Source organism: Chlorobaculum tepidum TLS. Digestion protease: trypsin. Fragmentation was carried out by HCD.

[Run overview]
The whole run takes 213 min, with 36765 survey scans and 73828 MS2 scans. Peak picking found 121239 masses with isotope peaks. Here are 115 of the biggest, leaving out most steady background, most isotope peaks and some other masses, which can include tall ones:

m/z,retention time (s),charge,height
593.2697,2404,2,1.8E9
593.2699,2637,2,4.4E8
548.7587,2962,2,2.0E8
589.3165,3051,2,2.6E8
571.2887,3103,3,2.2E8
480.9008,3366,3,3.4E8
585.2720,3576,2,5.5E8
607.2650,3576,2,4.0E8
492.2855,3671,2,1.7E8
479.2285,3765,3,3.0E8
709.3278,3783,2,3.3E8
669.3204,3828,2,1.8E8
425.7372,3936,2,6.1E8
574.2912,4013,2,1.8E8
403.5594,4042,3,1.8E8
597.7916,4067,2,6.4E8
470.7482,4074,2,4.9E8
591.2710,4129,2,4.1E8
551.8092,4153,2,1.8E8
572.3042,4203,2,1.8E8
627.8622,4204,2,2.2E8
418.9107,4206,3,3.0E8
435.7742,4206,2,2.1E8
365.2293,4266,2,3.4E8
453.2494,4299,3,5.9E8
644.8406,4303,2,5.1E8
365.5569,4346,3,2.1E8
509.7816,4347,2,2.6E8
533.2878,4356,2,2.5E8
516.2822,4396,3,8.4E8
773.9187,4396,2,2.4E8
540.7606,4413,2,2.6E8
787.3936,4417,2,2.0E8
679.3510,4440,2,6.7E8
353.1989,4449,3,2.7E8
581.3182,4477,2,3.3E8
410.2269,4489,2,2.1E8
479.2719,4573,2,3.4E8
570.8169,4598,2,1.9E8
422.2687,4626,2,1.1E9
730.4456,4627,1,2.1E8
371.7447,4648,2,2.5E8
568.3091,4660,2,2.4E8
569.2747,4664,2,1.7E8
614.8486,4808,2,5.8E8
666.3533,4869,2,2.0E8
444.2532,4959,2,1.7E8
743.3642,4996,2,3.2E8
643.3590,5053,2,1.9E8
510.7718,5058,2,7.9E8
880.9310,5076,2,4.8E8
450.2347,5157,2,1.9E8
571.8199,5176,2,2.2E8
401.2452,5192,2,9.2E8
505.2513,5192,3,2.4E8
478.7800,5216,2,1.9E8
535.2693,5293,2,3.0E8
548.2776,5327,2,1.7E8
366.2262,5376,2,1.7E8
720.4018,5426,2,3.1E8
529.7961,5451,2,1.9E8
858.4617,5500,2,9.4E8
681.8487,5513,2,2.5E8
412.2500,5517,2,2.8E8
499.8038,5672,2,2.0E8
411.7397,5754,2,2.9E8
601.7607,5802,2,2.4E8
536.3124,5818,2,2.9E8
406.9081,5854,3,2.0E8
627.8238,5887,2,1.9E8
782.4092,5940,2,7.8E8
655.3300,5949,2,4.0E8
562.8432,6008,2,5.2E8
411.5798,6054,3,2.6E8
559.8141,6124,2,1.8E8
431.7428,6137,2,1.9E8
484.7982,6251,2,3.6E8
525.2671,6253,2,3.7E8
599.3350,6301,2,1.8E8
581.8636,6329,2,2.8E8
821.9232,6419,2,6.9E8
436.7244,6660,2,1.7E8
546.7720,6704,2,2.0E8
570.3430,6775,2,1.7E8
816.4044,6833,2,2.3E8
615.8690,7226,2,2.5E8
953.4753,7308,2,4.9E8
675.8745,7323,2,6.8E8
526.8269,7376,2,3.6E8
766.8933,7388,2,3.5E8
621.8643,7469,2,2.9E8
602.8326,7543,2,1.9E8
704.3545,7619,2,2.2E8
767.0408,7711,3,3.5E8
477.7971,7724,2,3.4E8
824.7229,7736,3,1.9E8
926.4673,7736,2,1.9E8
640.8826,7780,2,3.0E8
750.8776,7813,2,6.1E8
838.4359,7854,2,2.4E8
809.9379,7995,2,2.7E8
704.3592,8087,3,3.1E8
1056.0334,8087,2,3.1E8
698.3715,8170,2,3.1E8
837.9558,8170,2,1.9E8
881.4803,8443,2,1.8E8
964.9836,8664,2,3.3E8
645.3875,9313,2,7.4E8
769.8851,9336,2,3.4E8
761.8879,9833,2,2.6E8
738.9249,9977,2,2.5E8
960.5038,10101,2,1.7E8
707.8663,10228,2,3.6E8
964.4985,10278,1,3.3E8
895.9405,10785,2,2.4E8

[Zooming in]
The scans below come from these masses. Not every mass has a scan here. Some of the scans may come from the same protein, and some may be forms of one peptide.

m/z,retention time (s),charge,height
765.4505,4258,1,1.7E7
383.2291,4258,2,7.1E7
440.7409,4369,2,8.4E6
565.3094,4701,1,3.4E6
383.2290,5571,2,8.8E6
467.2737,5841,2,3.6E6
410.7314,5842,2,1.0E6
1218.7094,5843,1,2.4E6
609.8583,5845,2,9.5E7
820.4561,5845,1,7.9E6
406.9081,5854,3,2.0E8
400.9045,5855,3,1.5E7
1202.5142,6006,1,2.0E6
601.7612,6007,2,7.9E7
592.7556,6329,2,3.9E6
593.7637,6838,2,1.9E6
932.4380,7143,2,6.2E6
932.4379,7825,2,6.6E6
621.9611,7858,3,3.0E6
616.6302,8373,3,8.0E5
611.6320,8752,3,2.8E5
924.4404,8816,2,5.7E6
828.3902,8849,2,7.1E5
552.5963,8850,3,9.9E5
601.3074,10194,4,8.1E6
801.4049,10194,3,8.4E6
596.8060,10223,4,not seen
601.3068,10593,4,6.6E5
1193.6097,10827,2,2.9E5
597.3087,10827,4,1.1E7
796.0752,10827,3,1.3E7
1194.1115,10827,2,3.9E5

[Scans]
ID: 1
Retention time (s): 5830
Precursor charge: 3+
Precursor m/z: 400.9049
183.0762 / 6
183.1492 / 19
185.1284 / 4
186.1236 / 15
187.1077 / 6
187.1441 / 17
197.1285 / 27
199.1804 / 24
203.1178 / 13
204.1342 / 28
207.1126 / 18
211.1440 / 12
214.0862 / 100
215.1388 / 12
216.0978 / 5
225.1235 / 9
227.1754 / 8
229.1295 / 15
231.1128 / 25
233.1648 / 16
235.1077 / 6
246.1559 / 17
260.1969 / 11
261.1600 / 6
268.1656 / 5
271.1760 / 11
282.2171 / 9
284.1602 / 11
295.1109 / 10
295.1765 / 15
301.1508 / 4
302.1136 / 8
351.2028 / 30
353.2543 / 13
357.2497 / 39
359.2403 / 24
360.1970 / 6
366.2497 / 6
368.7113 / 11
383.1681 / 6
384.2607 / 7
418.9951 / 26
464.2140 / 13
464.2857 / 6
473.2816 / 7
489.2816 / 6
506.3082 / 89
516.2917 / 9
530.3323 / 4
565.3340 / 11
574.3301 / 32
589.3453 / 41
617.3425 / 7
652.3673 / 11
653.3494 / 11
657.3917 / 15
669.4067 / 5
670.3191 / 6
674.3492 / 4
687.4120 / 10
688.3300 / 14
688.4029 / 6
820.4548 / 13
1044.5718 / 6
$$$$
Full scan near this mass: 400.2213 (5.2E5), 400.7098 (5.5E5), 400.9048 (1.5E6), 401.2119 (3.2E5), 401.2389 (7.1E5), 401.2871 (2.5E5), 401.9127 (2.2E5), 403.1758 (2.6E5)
First choice: ALT(-18.01)LYGKDPLK [0.40]
Peak assignments:
357.2497 y3
657.3917 y6
820.4548 y7
260.1969 y2
565.3340 y10^2
268.1656 b3
185.1284 b2

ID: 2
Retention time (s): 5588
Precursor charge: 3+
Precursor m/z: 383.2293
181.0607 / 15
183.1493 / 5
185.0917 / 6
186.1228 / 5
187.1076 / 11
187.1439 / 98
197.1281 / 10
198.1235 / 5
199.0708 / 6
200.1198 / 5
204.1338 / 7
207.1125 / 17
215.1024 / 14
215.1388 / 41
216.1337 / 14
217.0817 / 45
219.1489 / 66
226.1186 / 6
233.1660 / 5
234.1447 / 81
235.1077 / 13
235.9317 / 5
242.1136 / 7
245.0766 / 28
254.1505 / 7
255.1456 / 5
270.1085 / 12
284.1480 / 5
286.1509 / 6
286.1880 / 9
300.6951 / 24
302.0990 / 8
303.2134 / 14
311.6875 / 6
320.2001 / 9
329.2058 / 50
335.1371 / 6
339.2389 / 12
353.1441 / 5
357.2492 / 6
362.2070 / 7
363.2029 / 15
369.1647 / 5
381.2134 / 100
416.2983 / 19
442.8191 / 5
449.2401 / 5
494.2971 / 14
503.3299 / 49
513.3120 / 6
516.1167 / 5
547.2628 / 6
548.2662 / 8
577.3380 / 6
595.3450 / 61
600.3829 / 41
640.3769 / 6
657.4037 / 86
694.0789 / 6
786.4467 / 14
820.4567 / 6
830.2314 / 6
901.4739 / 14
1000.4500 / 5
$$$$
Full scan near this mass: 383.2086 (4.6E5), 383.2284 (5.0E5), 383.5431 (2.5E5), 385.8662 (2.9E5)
First choice: LTLYGKDPLK [0.95]
Peak assignments:
187.1439 a2
657.4037 y6
329.2058 y6^2
215.1388 b2
600.3829 y5
300.6951 y5^2
197.1281 b2-H2O
320.2001 y6-H2O^2
357.2492 y3
820.4567 y7
640.3769 y6-NH3

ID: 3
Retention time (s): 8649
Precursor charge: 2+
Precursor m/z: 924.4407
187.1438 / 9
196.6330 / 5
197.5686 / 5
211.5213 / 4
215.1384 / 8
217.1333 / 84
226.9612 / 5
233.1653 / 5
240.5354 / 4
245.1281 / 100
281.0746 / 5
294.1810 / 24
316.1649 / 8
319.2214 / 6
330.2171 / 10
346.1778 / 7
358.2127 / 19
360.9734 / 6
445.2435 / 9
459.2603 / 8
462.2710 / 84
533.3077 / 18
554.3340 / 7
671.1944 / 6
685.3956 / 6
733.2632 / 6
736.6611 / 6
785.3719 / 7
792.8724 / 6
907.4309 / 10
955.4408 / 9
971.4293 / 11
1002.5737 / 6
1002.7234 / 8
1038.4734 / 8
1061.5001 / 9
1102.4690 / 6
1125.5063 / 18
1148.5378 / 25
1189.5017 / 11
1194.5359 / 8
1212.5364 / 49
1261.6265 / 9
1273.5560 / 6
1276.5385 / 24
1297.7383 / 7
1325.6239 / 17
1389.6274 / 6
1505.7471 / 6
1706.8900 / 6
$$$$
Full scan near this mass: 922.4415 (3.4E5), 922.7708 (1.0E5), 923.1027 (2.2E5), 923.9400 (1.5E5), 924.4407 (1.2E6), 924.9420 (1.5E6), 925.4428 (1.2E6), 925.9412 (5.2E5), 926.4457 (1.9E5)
First choice: LTPFISSM(+15.99)GSM(+15.99)MAPAFK [0.45] or LTPFISSM(+15.99)GSMM(+15.99)APAFK [0.30] or LTPFISSMGSM(+15.99)M(+15.99)APAFK [0.25]
The fragments leave the site open.
Peak assignments (best match):
462.2710 y4
1212.5364 y12-CH4SO
294.1810 y2
1276.5385 y12
358.2127 internal PFI
1125.5063 y11-CH4SO
533.3077 y5
1325.6239 y13-CH4SO
1189.5017 y11
955.4408 y9
187.1438 a2
445.2435 y4-NH3
459.2603 b4
1038.4734 y10-CH4SO
215.1384 b2
316.1649 internal PAF
346.1778 internal TPF
554.3340 b5-H2O
1389.6274 y13
1102.4690 y10

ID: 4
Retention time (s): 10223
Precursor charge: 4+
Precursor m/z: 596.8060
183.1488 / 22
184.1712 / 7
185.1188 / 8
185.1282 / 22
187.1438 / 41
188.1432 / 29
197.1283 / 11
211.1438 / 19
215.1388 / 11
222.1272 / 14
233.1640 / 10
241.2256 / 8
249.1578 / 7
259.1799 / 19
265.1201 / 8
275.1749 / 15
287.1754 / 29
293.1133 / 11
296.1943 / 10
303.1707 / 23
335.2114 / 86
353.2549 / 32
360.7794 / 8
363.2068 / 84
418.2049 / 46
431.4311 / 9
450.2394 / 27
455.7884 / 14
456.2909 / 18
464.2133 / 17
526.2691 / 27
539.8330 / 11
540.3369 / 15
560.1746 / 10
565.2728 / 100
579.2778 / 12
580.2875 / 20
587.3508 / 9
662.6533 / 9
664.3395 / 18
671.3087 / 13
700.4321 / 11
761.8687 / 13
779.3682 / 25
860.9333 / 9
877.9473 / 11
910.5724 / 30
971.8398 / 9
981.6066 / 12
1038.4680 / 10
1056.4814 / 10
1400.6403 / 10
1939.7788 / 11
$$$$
First choice: ALTLYGKDPLKM(+15.99)FE(-18.01)DVFNER [0.25]
Peak assignments:
565.2728 y4
418.2049 y3
779.3682 y6
185.1282 b2
664.3395 y5
464.2133 internal YGKD
761.8687 y12^2
860.9333 b15^2
662.6533 y16^3

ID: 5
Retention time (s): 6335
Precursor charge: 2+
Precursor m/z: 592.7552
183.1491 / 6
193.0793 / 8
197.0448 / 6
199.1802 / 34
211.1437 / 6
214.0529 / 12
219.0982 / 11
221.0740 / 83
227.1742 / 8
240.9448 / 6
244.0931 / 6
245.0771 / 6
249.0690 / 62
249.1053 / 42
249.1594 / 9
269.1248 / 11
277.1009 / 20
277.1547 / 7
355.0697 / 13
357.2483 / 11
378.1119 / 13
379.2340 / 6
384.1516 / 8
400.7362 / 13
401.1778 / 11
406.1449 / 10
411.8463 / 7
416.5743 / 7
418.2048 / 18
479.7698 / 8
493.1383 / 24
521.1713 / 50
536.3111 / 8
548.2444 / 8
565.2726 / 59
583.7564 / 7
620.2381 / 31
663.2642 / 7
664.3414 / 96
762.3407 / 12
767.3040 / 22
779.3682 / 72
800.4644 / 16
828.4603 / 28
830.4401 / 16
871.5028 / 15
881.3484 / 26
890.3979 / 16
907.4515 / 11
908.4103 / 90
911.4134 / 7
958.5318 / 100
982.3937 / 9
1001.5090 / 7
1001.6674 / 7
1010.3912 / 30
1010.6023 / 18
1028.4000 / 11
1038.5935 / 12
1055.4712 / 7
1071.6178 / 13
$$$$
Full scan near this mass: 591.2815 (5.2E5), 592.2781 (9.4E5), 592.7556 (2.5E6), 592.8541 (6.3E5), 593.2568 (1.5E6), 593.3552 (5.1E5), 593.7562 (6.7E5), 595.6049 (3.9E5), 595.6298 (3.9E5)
First choice: no reliable match

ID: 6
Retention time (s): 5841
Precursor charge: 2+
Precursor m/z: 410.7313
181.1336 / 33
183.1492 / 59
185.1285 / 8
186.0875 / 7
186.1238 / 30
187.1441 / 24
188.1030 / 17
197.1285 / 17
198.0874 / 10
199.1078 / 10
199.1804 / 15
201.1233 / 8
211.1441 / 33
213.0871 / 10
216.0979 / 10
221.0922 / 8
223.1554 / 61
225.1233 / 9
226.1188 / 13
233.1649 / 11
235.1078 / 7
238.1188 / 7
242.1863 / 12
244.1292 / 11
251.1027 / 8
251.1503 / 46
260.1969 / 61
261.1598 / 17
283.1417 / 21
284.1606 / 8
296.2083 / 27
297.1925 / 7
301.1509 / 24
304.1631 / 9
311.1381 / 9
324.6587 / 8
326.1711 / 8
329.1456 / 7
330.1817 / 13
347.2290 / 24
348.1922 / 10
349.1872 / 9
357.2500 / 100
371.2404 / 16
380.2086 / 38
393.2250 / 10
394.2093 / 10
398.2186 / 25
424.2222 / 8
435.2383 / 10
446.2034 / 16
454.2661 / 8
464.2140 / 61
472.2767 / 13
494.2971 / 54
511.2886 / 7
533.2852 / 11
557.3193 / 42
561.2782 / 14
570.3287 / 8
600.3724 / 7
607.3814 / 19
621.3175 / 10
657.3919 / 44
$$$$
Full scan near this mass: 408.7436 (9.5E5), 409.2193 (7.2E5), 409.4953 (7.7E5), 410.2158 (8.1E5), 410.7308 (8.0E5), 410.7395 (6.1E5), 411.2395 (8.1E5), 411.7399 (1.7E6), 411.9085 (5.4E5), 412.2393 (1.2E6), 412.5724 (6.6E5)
Against scan 2, the neutral mass is about 327.22 Da lighter. Shared peaks include that scan's y3, y5 and y6.
First choice: YGKDPLK [0.98]
Peak assignments:
357.2500 y3
464.2140 b4
260.1969 y2
657.3919 y6
301.1509 internal GKD
446.2034 b4-H2O
472.2767 y4
242.1863 y2-H2O
349.1872 b3
221.0922 b2
326.1711 internal DPL
454.2661 y4-H2O
600.3724 y5

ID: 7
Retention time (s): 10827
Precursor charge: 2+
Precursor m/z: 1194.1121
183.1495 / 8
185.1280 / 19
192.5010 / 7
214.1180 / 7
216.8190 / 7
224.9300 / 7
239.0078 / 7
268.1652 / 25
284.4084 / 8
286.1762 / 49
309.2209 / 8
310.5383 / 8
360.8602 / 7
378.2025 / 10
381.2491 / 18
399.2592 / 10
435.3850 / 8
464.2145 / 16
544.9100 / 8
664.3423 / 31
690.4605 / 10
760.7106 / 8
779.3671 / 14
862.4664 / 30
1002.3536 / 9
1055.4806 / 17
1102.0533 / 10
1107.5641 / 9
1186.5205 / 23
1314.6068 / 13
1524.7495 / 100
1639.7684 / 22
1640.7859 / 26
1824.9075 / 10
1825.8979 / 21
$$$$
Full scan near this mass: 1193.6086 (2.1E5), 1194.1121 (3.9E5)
First choice: ALTLYGKDPLKMFEDVFNER picked at isotope +1 [0.99]
Peak assignments:
1524.7495 y12
286.1762 b3
664.3423 y5
862.4664 b8
1640.7859 y13 13C
268.1652 b3-H2O
1186.5205 y9
1639.7684 y13
1825.8979 y15 13C
185.1280 b2
381.2491 b4-H2O
1055.4806 y8
464.2145 internal YGKD
779.3671 y6
1314.6068 y10
399.2592 b4
378.2025 internal TLY
1824.9075 y15

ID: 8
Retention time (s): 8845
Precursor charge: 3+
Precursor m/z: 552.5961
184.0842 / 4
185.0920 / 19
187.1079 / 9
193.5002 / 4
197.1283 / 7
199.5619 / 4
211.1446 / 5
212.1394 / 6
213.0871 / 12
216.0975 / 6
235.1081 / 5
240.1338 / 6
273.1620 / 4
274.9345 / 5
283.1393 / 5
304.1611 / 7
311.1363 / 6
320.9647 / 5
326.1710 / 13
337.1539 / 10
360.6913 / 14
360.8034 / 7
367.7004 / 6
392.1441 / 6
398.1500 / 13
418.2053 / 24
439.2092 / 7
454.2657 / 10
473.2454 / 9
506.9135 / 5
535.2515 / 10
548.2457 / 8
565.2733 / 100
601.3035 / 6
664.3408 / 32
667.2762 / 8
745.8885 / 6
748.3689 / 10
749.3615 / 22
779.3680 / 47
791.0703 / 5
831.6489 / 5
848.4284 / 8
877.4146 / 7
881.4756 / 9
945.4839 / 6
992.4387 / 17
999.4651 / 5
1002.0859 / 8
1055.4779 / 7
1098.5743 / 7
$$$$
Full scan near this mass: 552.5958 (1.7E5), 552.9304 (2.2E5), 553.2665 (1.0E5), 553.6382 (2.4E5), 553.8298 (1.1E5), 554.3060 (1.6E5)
First choice: DPLKM(+15.99)FEDVFNER [0.99]
Peak assignments:
565.2733 y4
779.3680 y6
664.3408 y5
418.2053 y3
185.0920 a2
992.4387 b8
326.1710 b3
213.0871 b2
748.3689 b6
454.2657 b4
548.2457 y4-NH3
1055.4779 y8
304.1611 y2
877.4146 b7
439.2092 b7^2
601.3035 b5
392.1441 internal FED
211.1446 internal PL
283.1393 y4^2

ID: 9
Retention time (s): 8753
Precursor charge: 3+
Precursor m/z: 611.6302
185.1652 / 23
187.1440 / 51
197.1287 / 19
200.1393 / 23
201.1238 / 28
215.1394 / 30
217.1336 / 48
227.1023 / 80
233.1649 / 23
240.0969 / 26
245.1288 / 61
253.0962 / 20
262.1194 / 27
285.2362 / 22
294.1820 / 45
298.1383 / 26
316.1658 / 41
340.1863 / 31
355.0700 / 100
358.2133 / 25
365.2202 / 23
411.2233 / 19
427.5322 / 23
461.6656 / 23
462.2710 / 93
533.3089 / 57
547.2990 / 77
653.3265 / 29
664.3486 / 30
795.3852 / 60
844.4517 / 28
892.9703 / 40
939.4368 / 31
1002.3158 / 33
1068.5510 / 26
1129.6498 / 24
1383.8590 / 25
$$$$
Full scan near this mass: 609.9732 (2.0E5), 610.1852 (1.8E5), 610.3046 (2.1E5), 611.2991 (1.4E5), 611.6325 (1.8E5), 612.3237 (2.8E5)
First choice: LTPFISSM(+15.99)GSMMAPAFK picked at isotope +1 [0.98]
Peak assignments:
462.2710 y4
795.3852 y7
533.3089 y5
187.1440 a2
294.1820 y2
316.1658 internal PAF
939.4368 y9
664.3486 y6
215.1394 b2
358.2133 internal PFI
365.2202 y3
197.1287 b2-H2O

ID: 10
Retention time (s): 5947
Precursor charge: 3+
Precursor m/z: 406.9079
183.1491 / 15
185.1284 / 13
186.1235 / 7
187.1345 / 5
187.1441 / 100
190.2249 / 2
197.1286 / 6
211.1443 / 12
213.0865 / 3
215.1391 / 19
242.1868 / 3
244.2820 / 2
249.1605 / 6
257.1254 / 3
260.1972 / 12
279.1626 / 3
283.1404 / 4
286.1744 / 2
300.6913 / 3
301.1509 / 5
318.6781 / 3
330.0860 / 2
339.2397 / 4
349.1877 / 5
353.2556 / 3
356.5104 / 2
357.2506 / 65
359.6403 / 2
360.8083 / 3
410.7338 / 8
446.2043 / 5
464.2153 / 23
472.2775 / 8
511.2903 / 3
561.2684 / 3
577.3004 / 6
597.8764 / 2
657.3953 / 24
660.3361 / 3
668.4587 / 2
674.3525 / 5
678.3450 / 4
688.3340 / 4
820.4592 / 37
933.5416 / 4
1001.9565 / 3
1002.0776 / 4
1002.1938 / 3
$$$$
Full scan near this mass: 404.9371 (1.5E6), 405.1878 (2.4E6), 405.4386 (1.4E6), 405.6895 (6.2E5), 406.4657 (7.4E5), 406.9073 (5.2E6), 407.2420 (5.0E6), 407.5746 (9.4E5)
Compared with scan 2, the neutral mass is about 71.04 Da heavier. Recurring here: scan 2's y3, y5^2, y6 and y7. Shifted by that mass: that scan's b2 to 286.1744 (b3 here).
First choice: ALTLYGKDPLK [0.99]
Peak assignments:
357.2506 y3
820.4592 y7
657.3953 y6
464.2153 internal YGKD
185.1284 b2
260.1972 y2
472.2775 y4
410.7338 y7^2
301.1509 internal GKD
349.1877 internal YGK
933.5416 y8
339.2397 y3-H2O
242.1868 y2-H2O
300.6913 y5^2
286.1744 b3

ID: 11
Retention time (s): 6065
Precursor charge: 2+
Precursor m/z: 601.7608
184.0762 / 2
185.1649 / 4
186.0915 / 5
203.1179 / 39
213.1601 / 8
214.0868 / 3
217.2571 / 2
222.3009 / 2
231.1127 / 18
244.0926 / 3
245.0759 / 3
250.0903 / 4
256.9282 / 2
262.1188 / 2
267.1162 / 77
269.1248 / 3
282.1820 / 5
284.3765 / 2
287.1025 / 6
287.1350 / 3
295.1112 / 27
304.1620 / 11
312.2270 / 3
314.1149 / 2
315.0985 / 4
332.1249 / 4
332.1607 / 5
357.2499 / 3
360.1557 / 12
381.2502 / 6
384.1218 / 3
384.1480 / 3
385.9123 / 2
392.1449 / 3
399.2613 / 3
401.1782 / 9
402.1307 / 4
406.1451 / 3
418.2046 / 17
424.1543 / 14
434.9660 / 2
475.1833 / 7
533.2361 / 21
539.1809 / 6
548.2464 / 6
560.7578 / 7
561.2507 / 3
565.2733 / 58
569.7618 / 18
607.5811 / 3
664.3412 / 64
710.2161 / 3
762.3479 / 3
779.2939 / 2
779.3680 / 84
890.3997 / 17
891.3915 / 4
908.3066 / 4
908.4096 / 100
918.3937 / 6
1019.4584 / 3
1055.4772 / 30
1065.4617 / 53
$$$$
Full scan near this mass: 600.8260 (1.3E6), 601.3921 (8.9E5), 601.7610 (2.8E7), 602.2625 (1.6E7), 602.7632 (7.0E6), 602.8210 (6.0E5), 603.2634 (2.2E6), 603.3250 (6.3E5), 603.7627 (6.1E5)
Relative to scan 8, the neutral mass is about 453.26 Da lighter. The peaks in common include that scan's y2, y3, y4, y5, y6 and y8. Moved by the same mass: that scan's b6 to 295.1112 (b2 here), b7 to 424.1543 (b3 here), b8 to 539.1809 (b4 here).
First choice: M(+15.99)FEDVFNER [0.99]
Peak assignments:
908.4096 y7
779.3680 y6
267.1162 a2
664.3412 y5
565.2733 y4
1055.4772 y8
295.1112 b2
569.7618 parent-CH4SO^2
231.1127 b2-CH4SO
890.3997 y7-H2O
418.2046 y3
424.1543 b3
360.1557 b3-CH4SO
304.1620 y2
401.1782 y3-NH3
475.1833 b4-CH4SO
539.1809 b4
548.2464 y4-NH3
891.3915 y7-NH3
245.0759 internal ED
762.3479 y6-NH3
406.1451 b3-H2O
392.1449 internal FED
244.0926 internal NE
287.1350 y2-NH3
262.1188 internal FN

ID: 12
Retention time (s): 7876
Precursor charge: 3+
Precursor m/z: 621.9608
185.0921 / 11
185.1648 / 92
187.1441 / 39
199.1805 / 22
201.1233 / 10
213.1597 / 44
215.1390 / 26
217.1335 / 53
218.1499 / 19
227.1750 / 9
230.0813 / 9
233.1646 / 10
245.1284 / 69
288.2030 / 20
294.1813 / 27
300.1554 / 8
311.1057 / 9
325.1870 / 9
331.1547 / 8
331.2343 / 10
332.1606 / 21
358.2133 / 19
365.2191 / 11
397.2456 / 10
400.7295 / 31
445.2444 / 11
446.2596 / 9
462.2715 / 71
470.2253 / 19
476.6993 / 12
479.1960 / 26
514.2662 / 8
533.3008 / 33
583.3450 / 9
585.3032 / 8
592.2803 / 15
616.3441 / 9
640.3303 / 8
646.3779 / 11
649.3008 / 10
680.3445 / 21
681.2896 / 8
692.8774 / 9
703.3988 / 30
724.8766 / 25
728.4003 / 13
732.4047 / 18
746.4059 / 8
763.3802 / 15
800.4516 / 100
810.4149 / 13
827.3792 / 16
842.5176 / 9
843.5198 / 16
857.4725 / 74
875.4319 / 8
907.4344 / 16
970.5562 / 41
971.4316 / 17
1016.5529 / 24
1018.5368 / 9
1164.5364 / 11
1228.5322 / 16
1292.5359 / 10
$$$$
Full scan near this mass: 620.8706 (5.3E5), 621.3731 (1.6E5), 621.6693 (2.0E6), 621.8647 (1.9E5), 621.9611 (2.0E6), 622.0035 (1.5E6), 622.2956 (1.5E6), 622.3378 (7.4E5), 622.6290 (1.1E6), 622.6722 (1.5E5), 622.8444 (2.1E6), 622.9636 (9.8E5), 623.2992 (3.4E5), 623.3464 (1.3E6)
First choice: LTPFISSM(+15.99)GSM(+31.99)MAPAFK [0.55] or LTPFISSM(+15.99)GSMM(+31.99)APAFK [0.35]
The fragments leave the site open.
Peak assignments (best match):
462.2715 y4
187.1441 a2
294.1813 y2
215.1390 b2
358.2133 internal PFI
971.4316 y9
1228.5322 y12-CH4SO
827.3792 y7
728.4003 b7-H2O
445.2444 y4-NH3
365.2191 y3
1292.5359 y12
875.4319 b8-H2O
746.4059 b7

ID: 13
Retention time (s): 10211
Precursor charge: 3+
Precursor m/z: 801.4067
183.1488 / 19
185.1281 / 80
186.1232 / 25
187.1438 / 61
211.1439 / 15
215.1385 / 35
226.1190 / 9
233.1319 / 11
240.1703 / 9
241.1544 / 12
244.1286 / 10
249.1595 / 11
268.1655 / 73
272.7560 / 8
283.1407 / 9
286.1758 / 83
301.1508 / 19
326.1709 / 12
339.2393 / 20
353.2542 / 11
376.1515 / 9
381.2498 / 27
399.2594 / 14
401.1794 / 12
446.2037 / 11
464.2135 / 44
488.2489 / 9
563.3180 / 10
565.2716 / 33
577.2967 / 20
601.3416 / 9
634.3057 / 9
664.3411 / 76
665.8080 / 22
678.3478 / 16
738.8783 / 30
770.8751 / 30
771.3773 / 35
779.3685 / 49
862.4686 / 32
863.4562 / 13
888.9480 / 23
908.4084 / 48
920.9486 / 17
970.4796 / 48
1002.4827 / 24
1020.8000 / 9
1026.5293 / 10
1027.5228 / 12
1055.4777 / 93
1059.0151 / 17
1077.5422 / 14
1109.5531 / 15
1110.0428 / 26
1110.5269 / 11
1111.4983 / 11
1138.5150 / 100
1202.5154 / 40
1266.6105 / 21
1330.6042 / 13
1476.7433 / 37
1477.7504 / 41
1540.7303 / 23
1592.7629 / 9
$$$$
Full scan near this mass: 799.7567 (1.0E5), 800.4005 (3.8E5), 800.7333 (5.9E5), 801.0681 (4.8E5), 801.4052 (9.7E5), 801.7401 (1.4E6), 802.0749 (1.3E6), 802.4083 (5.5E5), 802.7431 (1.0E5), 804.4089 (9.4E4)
Compared with scan 8, the neutral mass is about 746.43 Da heavier. The peaks in common include that scan's y4, y4^2, y5, y6 and y8.
First choice: ALTLYGKDPLKM(+15.99)FEDVFNER [0.99]
Peak assignments:
1138.5150 y9-CH4SO
1055.4777 y8
286.1758 b3
185.1281 b2
664.3411 y5
268.1655 b3-H2O
187.1438 internal LT-CO
779.3685 y6
908.4084 y7
970.4796 y16-CH4SO^2
464.2135 internal YGKD
1477.7504 y12-CH4SO 13C
1202.5154 y9
1476.7433 y12-CH4SO
771.3773 y12^2 13C
215.1385 internal LT
565.2716 y4
862.4686 b8
738.8783 y12-CH4SO^2
770.8751 y12^2
381.2498 b4-H2O
186.1232 internal GK
1002.4827 y16^2
888.9480 y15-CH4SO^2
665.8080 y10^2
1266.6105 y10-CH4SO
339.2393 internal PLK
301.1508 internal GKD
183.1488 internal PL-CO
920.9486 y15^2
1059.0151 y17^2
211.1439 internal PL
1109.5531 y18^2
1077.5422 y18-CH4SO^2
399.2594 b4
1330.6042 y10
326.1709 internal DPL
401.1794 y3-NH3
244.1286 internal KD
283.1407 y4^2

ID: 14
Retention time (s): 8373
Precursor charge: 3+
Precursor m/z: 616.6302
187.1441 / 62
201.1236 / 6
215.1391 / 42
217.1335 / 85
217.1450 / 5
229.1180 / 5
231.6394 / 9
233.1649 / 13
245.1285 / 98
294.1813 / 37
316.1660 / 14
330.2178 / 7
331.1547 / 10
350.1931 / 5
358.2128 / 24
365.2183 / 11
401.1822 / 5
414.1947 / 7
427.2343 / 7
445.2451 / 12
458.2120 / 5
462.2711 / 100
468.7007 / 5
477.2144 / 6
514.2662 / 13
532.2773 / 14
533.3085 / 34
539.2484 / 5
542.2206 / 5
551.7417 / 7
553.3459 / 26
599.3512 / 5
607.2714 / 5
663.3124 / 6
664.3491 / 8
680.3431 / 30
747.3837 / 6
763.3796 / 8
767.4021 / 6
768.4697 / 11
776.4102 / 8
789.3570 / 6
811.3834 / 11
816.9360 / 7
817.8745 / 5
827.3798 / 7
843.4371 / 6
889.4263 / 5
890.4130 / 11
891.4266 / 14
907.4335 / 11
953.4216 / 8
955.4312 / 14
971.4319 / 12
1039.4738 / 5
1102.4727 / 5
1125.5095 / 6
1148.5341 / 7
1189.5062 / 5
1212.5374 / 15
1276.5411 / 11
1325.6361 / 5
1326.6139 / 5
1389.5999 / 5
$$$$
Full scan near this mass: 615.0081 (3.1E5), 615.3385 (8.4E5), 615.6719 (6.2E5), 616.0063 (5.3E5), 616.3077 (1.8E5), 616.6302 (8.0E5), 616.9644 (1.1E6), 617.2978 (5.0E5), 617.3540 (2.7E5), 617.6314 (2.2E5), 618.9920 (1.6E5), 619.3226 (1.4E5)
First choice: LTPFISSMGSM(+15.99)M(+15.99)APAFK [0.90]
Peak assignments:
462.2711 y4
245.1285 internal PF
217.1335 internal PF-CO
187.1441 a2
215.1391 b2
294.1813 y2
533.3085 y5
680.3431 y6
358.2128 internal PFI
1212.5374 y12-CH4SO
532.2773 internal PFISS
316.1660 internal PAF
445.2451 y4-NH3
971.4319 y9
365.2183 y3
907.4335 y9-CH4SO
1276.5411 y12
231.6394 y4^2
953.4216 y9-H2O
763.3796 y7-CH4SO
827.3798 y7
551.7417 y10^2
414.1947 y7^2
477.2144 y9-H2O^2
1125.5095 y11-CH4SO
663.3124 y6-NH3
201.1236 internal IS
1102.4727 y10
1189.5062 y11

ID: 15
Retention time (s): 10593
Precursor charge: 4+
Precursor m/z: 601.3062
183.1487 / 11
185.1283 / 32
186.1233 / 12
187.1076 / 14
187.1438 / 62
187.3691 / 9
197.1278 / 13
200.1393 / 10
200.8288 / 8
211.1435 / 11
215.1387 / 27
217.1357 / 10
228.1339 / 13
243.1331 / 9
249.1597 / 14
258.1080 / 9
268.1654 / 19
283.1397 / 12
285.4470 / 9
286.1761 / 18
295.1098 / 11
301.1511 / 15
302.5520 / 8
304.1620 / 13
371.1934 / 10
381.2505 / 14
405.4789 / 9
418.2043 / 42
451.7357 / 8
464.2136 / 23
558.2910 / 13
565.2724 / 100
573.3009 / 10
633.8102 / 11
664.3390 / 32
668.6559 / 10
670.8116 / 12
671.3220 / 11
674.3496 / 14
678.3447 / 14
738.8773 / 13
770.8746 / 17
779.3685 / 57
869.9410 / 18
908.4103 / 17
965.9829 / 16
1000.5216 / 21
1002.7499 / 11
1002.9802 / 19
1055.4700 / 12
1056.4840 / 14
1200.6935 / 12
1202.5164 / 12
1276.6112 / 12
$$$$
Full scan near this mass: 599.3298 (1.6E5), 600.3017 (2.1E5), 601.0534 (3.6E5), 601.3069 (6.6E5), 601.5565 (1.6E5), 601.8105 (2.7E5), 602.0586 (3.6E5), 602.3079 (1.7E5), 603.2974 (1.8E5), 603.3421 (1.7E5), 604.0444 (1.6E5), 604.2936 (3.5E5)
Same neutral mass as scan 13, in a different charge state, but 6 min later. Shared peaks include that scan's y4, y4^2, y5, y6, y7, y8, y9 and y12^2.
First choice: ALTLYGKDPLKM(+15.99)FEDVFNER [0.99]
Peak assignments:
565.2724 y4
187.1438 internal LT-CO
779.3685 y6
418.2043 y3
664.3390 y5
185.1283 b2
215.1387 internal LT
464.2136 internal YGKD
268.1654 b3-H2O
286.1761 b3
869.9410 b15^2
770.8746 y12^2
908.4103 y7
301.1511 internal GKD
381.2505 b4-H2O
738.8773 y12-CH4SO^2
304.1620 y2
197.1278 internal LT-H2O
1200.6935 b11
283.1397 y4^2
1202.5164 y9
1055.4700 y8
186.1233 internal GK
183.1487 internal PL-CO
295.1098 internal M(+15.99)F
211.1435 internal PL
668.6559 y16^3

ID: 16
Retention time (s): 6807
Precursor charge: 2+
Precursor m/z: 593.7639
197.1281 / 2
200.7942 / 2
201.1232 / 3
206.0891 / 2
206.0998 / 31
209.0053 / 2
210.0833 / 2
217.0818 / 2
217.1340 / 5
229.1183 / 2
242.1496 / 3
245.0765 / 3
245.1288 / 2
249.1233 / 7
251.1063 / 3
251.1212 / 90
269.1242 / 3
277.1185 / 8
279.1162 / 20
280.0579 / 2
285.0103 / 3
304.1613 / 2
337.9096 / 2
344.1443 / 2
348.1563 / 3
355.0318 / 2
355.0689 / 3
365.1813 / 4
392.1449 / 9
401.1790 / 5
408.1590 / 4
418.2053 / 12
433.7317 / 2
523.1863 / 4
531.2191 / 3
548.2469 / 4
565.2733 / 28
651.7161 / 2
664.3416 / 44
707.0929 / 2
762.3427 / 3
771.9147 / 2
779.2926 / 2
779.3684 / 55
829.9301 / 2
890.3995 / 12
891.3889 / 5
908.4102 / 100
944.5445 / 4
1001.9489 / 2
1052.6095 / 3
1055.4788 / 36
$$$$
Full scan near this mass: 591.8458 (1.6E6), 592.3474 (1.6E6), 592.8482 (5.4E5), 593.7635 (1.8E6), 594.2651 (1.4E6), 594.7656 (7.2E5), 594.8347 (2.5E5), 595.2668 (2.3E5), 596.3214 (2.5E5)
Compared with scan 11, the neutral mass is about 15.99 Da lighter. Recurring here: scan 11's y2, y3, y4, y5, y6, y7 and y8. Shifted by that mass: that scan's b2 to 279.1162, b3 to 408.1590, b4 to 523.1863.
First choice: MFEDVFNER [0.99]
Peak assignments:
908.4102 y7
251.1212 a2
779.3684 y6
664.3416 y5
1055.4788 y8
565.2733 y4
279.1162 b2
418.2053 y3
890.3995 y7-H2O
392.1449 internal FED
277.1185 internal FE
249.1233 internal FE-CO
891.3889 y7-NH3
401.1790 y3-NH3
548.2469 y4-NH3
408.1590 b3
523.1863 b4
762.3427 y6-NH3
245.0765 internal ED
304.1613 y2
344.1443 internal EDV
217.0818 internal ED-CO

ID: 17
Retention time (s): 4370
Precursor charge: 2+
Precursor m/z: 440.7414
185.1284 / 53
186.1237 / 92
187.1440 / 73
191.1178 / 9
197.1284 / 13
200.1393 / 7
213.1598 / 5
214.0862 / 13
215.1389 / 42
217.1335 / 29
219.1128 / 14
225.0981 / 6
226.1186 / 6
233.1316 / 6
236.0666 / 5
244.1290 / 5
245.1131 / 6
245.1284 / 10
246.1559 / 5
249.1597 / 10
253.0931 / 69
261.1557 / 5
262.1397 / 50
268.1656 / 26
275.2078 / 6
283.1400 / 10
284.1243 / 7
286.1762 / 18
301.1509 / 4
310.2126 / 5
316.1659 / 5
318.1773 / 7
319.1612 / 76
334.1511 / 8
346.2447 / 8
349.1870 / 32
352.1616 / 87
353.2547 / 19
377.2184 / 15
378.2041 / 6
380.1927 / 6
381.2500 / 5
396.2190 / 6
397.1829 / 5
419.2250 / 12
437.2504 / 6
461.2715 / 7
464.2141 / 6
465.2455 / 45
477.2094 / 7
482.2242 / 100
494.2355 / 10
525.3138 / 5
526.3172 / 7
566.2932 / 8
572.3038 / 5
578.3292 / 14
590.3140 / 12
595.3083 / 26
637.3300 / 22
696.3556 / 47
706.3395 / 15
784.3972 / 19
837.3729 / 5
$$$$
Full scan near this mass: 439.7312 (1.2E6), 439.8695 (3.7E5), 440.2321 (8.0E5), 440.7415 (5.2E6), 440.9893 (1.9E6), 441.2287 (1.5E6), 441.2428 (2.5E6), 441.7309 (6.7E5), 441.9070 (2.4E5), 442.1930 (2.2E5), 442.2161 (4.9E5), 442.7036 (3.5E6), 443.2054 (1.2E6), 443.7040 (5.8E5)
Against scan 10, this peptide measures about 338.23 Da lighter. Recurring here: scan 10's b2 and b3. Shifted by that mass: scan 10's y6 to 319.1612 (y3 here), y7 to 482.2242 (y4 here), y8 to 595.3083 (y5 here).
First choice: ALTLYGKD [0.99]
Peak assignments:
482.2242 y4
319.1612 y3
185.1284 b2
262.1397 y2
696.3556 y6
349.1870 internal YGK
595.3083 y5
268.1656 b3-H2O
286.1762 b3
245.1131 y2-NH3
464.2141 y4-H2O
396.2190 y7-H2O^2
378.2041 internal TLY
244.1290 y2-H2O
381.2500 b4-H2O
301.1509 y3-H2O

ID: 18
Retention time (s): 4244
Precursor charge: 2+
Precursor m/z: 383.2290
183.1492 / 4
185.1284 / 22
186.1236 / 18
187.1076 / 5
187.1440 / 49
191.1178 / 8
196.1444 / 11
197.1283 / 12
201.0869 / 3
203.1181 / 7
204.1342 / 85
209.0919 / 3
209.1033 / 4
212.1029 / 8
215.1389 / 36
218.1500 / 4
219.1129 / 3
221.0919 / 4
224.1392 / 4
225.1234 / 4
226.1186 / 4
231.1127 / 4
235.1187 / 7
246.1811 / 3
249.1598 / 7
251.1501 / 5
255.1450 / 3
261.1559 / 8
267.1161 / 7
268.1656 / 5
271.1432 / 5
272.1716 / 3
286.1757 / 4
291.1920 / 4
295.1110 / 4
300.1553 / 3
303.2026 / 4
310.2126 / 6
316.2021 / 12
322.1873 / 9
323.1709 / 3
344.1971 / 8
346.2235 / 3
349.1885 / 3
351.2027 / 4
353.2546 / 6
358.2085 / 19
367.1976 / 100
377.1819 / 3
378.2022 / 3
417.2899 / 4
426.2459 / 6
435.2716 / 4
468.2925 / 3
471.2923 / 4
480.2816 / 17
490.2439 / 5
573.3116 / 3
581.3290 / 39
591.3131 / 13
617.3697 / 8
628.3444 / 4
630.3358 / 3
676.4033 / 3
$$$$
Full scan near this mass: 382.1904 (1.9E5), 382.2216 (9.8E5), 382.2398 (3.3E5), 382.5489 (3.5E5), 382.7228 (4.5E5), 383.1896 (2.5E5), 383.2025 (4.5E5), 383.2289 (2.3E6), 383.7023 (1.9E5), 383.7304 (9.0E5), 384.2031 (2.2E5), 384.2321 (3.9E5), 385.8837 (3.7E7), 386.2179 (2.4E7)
Against scan 17, this peptide measures about 115.02 Da lighter. Recurring here: that scan's b2 and b3. Shifted by that mass: scan 17's y3 to 204.1342 (y2 here), y4 to 367.1976 (y3 here), y5 to 480.2816 (y4 here), y6 to 581.3290 (y5 here).
First choice: ALTLYGK [0.95]
Peak assignments:
367.1976 y3
204.1342 y2
187.1440 internal LT-CO
581.3290 y5
215.1389 internal LT
185.1284 b2
186.1236 y2-H2O
480.2816 y4
197.1283 internal LT-H2O
187.1076 y2-NH3
268.1656 b3-H2O
221.0919 internal YG
286.1757 b3
349.1885 y3-H2O
676.4033 y6-H2O
378.2022 internal TLY

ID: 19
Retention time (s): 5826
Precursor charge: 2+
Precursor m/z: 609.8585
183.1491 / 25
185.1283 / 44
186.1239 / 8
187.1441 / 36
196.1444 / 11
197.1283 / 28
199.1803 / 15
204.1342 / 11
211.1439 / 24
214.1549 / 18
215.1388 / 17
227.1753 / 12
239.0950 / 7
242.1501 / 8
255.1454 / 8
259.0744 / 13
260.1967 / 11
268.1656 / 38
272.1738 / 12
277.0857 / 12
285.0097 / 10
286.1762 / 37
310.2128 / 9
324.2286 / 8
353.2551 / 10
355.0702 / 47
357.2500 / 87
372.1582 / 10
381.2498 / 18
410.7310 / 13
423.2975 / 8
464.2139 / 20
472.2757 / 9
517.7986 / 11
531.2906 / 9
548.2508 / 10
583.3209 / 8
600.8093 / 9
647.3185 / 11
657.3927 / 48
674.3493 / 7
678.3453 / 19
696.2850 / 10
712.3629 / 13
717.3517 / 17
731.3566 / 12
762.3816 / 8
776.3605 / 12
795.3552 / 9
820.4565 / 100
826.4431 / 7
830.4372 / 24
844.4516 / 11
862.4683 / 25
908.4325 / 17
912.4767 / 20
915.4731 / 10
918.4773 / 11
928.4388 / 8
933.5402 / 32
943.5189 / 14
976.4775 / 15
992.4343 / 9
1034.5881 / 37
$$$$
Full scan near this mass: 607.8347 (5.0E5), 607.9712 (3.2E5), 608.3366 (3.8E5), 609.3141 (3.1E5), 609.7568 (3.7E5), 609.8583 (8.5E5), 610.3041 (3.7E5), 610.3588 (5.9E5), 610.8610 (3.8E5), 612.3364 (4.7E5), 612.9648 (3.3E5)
The same neutral mass as scan 10, at another charge, but 2 min earlier. Recurring here: scan 10's b3, y2, y3, y4, y6, y7, y7^2 and y8.
First choice: ALTLYGKDPLK [0.99]
Peak assignments:
820.4565 y7
357.2500 y3
657.3927 y6
185.1283 b2
268.1656 b3-H2O
286.1762 b3
1034.5881 y9
187.1441 internal LT-CO
933.5402 y8
197.1283 internal LT-H2O
183.1491 internal PL-CO
862.4683 b8
211.1439 internal PL
464.2139 internal YGKD
381.2498 b4-H2O
215.1388 internal LT
410.7310 y7^2
517.7986 y9^2
260.1967 y2
844.4516 b8-H2O
472.2757 y4
186.1239 internal GK
Apparently also in the isolation window: QLSLEVEM(+15.99)PR (2+, m/z 609.31): b2 242.1501, y2 272.1738, y4 548.2508, y5 647.3185, y6 776.3605, y8 976.4775

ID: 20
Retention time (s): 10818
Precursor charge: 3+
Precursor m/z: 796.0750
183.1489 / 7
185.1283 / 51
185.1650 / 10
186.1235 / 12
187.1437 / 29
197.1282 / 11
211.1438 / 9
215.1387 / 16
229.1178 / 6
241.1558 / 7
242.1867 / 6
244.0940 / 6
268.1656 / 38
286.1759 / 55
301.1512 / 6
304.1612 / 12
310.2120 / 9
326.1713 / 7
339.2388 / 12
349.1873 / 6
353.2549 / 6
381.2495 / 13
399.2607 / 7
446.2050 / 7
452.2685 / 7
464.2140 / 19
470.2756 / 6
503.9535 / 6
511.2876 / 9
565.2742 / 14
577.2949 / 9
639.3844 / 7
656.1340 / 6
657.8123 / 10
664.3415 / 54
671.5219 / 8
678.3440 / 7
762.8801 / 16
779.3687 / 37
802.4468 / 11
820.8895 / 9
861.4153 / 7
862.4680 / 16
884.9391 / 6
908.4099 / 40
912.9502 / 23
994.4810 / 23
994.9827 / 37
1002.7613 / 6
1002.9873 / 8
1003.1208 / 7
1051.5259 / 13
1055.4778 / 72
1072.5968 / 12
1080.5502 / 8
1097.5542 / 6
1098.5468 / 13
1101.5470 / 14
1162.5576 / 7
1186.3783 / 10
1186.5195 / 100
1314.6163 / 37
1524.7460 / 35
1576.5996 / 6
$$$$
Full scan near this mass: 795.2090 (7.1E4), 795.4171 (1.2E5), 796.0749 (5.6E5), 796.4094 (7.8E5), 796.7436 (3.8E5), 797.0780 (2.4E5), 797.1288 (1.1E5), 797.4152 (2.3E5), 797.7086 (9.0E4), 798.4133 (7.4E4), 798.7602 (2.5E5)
Compared with scan 15, the neutral mass is about 15.99 Da lighter. The peaks in common include that scan's b2, b3, y2, y4, y5, y6, y7 and y8. Moved by the same mass, divided by the ion's charge: scan 15's y9 to 1186.5195, y12^2 to 762.8801.
First choice: ALTLYGKDPLKMFEDVFNER [0.99]
Peak assignments:
1186.5195 y9
1055.4778 y8
286.1759 b3
664.3415 y5
185.1283 b2
908.4099 y7
268.1656 b3-H2O
779.3687 y6
994.9827 y16^2 13C
1314.6163 y10
1524.7460 y12
187.1437 internal LT-CO
912.9502 y15^2
994.4810 y16^2
464.2140 internal YGKD
762.8801 y12^2
862.4680 b8
215.1387 internal LT
565.2742 y4
1101.5470 y18^2
381.2495 b4-H2O
304.1612 y2
1072.5968 b10
339.2388 internal PLK
186.1235 internal GK
197.1282 internal LT-H2O
657.8123 y10^2
211.1438 internal PL
326.1713 internal DPL
183.1489 internal PL-CO
399.2607 b4
242.1867 internal LK
1097.5542 b19-H2O^2
349.1873 internal YGK
244.0940 internal NE
301.1512 internal GKD
470.2756 internal PLKM

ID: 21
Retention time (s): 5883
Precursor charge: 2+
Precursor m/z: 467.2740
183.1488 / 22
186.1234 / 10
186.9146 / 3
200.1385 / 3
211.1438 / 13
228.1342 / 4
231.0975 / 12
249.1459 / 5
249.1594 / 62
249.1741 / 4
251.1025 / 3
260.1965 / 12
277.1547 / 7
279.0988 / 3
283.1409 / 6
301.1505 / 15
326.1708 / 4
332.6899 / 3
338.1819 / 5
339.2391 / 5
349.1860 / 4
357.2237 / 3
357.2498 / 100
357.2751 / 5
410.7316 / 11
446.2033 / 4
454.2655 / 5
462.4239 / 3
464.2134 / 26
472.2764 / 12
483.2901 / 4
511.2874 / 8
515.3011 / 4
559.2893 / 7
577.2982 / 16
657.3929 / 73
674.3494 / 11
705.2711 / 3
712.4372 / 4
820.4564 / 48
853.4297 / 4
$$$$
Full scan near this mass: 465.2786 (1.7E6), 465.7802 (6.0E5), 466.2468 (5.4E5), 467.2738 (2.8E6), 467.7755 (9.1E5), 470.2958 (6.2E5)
Compared with scan 6, the neutral mass is about 113.09 Da heavier. The two peak together, so the shorter may have broken off the longer in the ion source. The peaks in common include that scan's y2, y3, y4 and y6. Moved by the same mass: scan 6's b4 to 577.2982 (b5 here).
First choice: LYGKDPLK [0.99]
Peak assignments:
357.2498 y3
657.3929 y6
249.1594 a2
820.4564 y7
464.2134 internal YGKD
183.1488 internal PL-CO
577.2982 b5
301.1505 internal GKD
211.1438 internal PL
472.2764 y4
260.1965 y2
410.7316 y7^2
674.3494 b6
186.1234 internal GK
277.1547 b2
559.2893 b5-H2O
339.2391 y3-H2O
454.2655 y4-H2O
349.1860 internal YGK
326.1708 internal DPL

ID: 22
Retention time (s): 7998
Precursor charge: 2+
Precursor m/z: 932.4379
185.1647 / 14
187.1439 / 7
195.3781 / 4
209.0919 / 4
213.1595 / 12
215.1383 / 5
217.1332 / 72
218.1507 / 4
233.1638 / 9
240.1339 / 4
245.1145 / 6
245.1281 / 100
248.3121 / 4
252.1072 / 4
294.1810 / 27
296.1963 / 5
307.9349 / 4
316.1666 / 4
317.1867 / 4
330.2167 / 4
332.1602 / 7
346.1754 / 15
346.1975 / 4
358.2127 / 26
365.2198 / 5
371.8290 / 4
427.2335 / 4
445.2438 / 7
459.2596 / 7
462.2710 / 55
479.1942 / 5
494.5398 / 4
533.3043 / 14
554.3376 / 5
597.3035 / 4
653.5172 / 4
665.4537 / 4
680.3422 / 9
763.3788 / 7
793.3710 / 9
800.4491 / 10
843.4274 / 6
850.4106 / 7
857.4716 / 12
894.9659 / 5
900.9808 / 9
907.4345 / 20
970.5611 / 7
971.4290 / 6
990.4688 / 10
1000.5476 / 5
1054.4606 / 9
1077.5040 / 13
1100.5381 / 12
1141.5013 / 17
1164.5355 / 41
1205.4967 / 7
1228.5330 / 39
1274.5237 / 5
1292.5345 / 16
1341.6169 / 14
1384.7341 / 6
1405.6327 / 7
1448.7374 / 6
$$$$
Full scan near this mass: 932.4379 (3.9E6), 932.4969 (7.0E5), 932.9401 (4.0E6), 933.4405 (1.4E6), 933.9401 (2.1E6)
Relative to scan 14, this peptide measures about 15.99 Da heavier. Recurring here: that scan's b2, y2, y3, y4, y5 and y6. Shifted by that mass: scan 14's y11 to 1205.4967, y12 to 1292.5345.
First choice: LTPFISSM(+31.99)GSMM(+15.99)APAFK [0.75] or LTPFISSMGSM(+31.99)M(+15.99)APAFK [0.10]
The fragments leave the site open.
Peak assignments (best match):
462.2710 y4
1228.5330 y12-CH4SO
294.1810 y2
358.2127 internal PFI
1141.5013 y11-CH4SO
1292.5345 y12
346.1754 internal TPF
533.3043 y5
1341.6169 y13-CH4SO
680.3422 y6
445.2438 y4-NH3
187.1439 a2
1205.4967 y11
459.2596 b4
365.2198 y3
554.3376 b5-H2O
215.1383 b2
1274.5237 y12-H2O
316.1666 internal PAF
240.1339 internal APA

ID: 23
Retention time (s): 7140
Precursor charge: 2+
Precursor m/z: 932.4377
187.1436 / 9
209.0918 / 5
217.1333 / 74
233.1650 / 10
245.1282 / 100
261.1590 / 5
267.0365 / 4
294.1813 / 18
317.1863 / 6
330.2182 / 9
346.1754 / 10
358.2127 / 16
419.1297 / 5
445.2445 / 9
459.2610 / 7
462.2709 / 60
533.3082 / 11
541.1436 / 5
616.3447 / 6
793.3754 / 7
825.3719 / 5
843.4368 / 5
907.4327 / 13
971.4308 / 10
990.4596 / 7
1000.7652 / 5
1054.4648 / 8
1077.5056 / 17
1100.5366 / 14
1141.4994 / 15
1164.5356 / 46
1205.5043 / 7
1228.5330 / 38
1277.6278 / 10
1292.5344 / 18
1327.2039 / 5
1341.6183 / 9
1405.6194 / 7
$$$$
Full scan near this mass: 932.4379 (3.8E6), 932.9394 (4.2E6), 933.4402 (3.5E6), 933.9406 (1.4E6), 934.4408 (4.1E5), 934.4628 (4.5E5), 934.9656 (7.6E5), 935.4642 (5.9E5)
Compared with scan 14, the neutral mass is about 15.99 Da heavier. Recurring here: that scan's y2, y4, y5 and y9. Shifted by that mass: that scan's y11 to 1205.5043, y12 to 1292.5344.
First choice: LTPFISSM(+15.99)GSM(+31.99)MAPAFK [0.50] or LTPFISSM(+15.99)GSMM(+31.99)APAFK [0.35]
The fragments leave the site open.
Peak assignments (best match):
462.2709 y4
1228.5330 y12-CH4SO
294.1813 y2
1292.5344 y12
358.2127 internal PFI
1141.4994 y11-CH4SO
533.3082 y5
971.4308 y9
346.1754 internal TPF
187.1436 a2
445.2445 y4-NH3
1341.6183 y13-CH4SO
1054.4648 y10-CH4SO
1405.6194 y13
1205.5043 y11
459.2610 b4
793.3754 y15-CH4SO^2
825.3719 y15^2

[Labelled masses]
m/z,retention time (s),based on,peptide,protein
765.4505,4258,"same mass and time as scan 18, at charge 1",ALTLYGK,"Heat shock protein, Hsp20 family (Q8KB28)"
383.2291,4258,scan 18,ALTLYGK,"Heat shock protein, Hsp20 family (Q8KB28)"
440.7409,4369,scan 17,ALTLYGKD,"Heat shock protein, Hsp20 family (Q8KB28)"
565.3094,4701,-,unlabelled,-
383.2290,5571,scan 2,LTLYGKDPLK,"Heat shock protein, Hsp20 family (Q8KB28)"
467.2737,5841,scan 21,LYGKDPLK,"Heat shock protein, Hsp20 family (Q8KB28)"
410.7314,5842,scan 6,YGKDPLK,"Heat shock protein, Hsp20 family (Q8KB28)"
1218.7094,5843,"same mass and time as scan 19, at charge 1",ALTLYGKDPLK,"Heat shock protein, Hsp20 family (Q8KB28)"
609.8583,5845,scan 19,ALTLYGKDPLK,"Heat shock protein, Hsp20 family (Q8KB28)"
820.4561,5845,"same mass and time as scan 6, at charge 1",YGKDPLK,"Heat shock protein, Hsp20 family (Q8KB28)"
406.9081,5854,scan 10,ALTLYGKDPLK,"Heat shock protein, Hsp20 family (Q8KB28)"
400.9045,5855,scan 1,ALT(-18.01)LYGKDPLK (only a guess),"Heat shock protein, Hsp20 family (Q8KB28), if the peptide is right"
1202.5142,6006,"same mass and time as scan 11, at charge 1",M(+15.99)FEDVFNER,"Heat shock protein, Hsp20 family (Q8KB28)"
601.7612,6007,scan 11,M(+15.99)FEDVFNER,"Heat shock protein, Hsp20 family (Q8KB28)"
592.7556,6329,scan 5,unlabelled,-
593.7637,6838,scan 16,MFEDVFNER,"Heat shock protein, Hsp20 family (Q8KB28)"
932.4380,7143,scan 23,LTPFISSM(+15.99)GSM(+31.99)MAPAFK (site uncertain),"Heat shock protein, Hsp20 family (Q8KB28)"
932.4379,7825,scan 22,LTPFISSM(+31.99)GSMM(+15.99)APAFK (site uncertain),"Heat shock protein, Hsp20 family (Q8KB28)"
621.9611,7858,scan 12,LTPFISSM(+15.99)GSM(+31.99)MAPAFK (site uncertain),"Heat shock protein, Hsp20 family (Q8KB28)"
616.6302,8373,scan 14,LTPFISSMGSM(+15.99)M(+15.99)APAFK,"Heat shock protein, Hsp20 family (Q8KB28)"
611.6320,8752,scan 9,LTPFISSM(+15.99)GSMMAPAFK picked at isotope +1,"Heat shock protein, Hsp20 family (Q8KB28)"
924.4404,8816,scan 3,LTPFISSM(+15.99)GSM(+15.99)MAPAFK (site uncertain),"Heat shock protein, Hsp20 family (Q8KB28)"
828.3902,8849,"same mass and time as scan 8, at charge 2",DPLKM(+15.99)FEDVFNER,"Heat shock protein, Hsp20 family (Q8KB28)"
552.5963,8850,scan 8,DPLKM(+15.99)FEDVFNER,"Heat shock protein, Hsp20 family (Q8KB28)"
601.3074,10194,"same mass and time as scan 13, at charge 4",ALTLYGKDPLKM(+15.99)FEDVFNER,"Heat shock protein, Hsp20 family (Q8KB28)"
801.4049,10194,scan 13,ALTLYGKDPLKM(+15.99)FEDVFNER,"Heat shock protein, Hsp20 family (Q8KB28)"
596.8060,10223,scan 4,ALTLYGKDPLKM(+15.99)FE(-18.01)DVFNER (only a guess),"Heat shock protein, Hsp20 family (Q8KB28), if the peptide is right"
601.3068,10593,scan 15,ALTLYGKDPLKM(+15.99)FEDVFNER,"Heat shock protein, Hsp20 family (Q8KB28)"
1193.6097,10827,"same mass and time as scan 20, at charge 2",ALTLYGKDPLKMFEDVFNER,"Heat shock protein, Hsp20 family (Q8KB28)"
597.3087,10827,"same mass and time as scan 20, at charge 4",ALTLYGKDPLKMFEDVFNER,"Heat shock protein, Hsp20 family (Q8KB28)"
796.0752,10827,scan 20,ALTLYGKDPLKMFEDVFNER,"Heat shock protein, Hsp20 family (Q8KB28)"
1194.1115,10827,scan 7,ALTLYGKDPLKMFEDVFNER picked at isotope +1,"Heat shock protein, Hsp20 family (Q8KB28)"

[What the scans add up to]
- Scans 2, 3, 6, 7, 8, 9, 10, 11, 12, 13, 14, 15, 16, 17, 18, 19, 20, 21, 22 and 23: 10 peptides of Heat shock protein, Hsp20 family (CT1970, Q8KB28). These scans cover residues 2-38 of its 142 residues. Scans 1 and 4 may belong here too.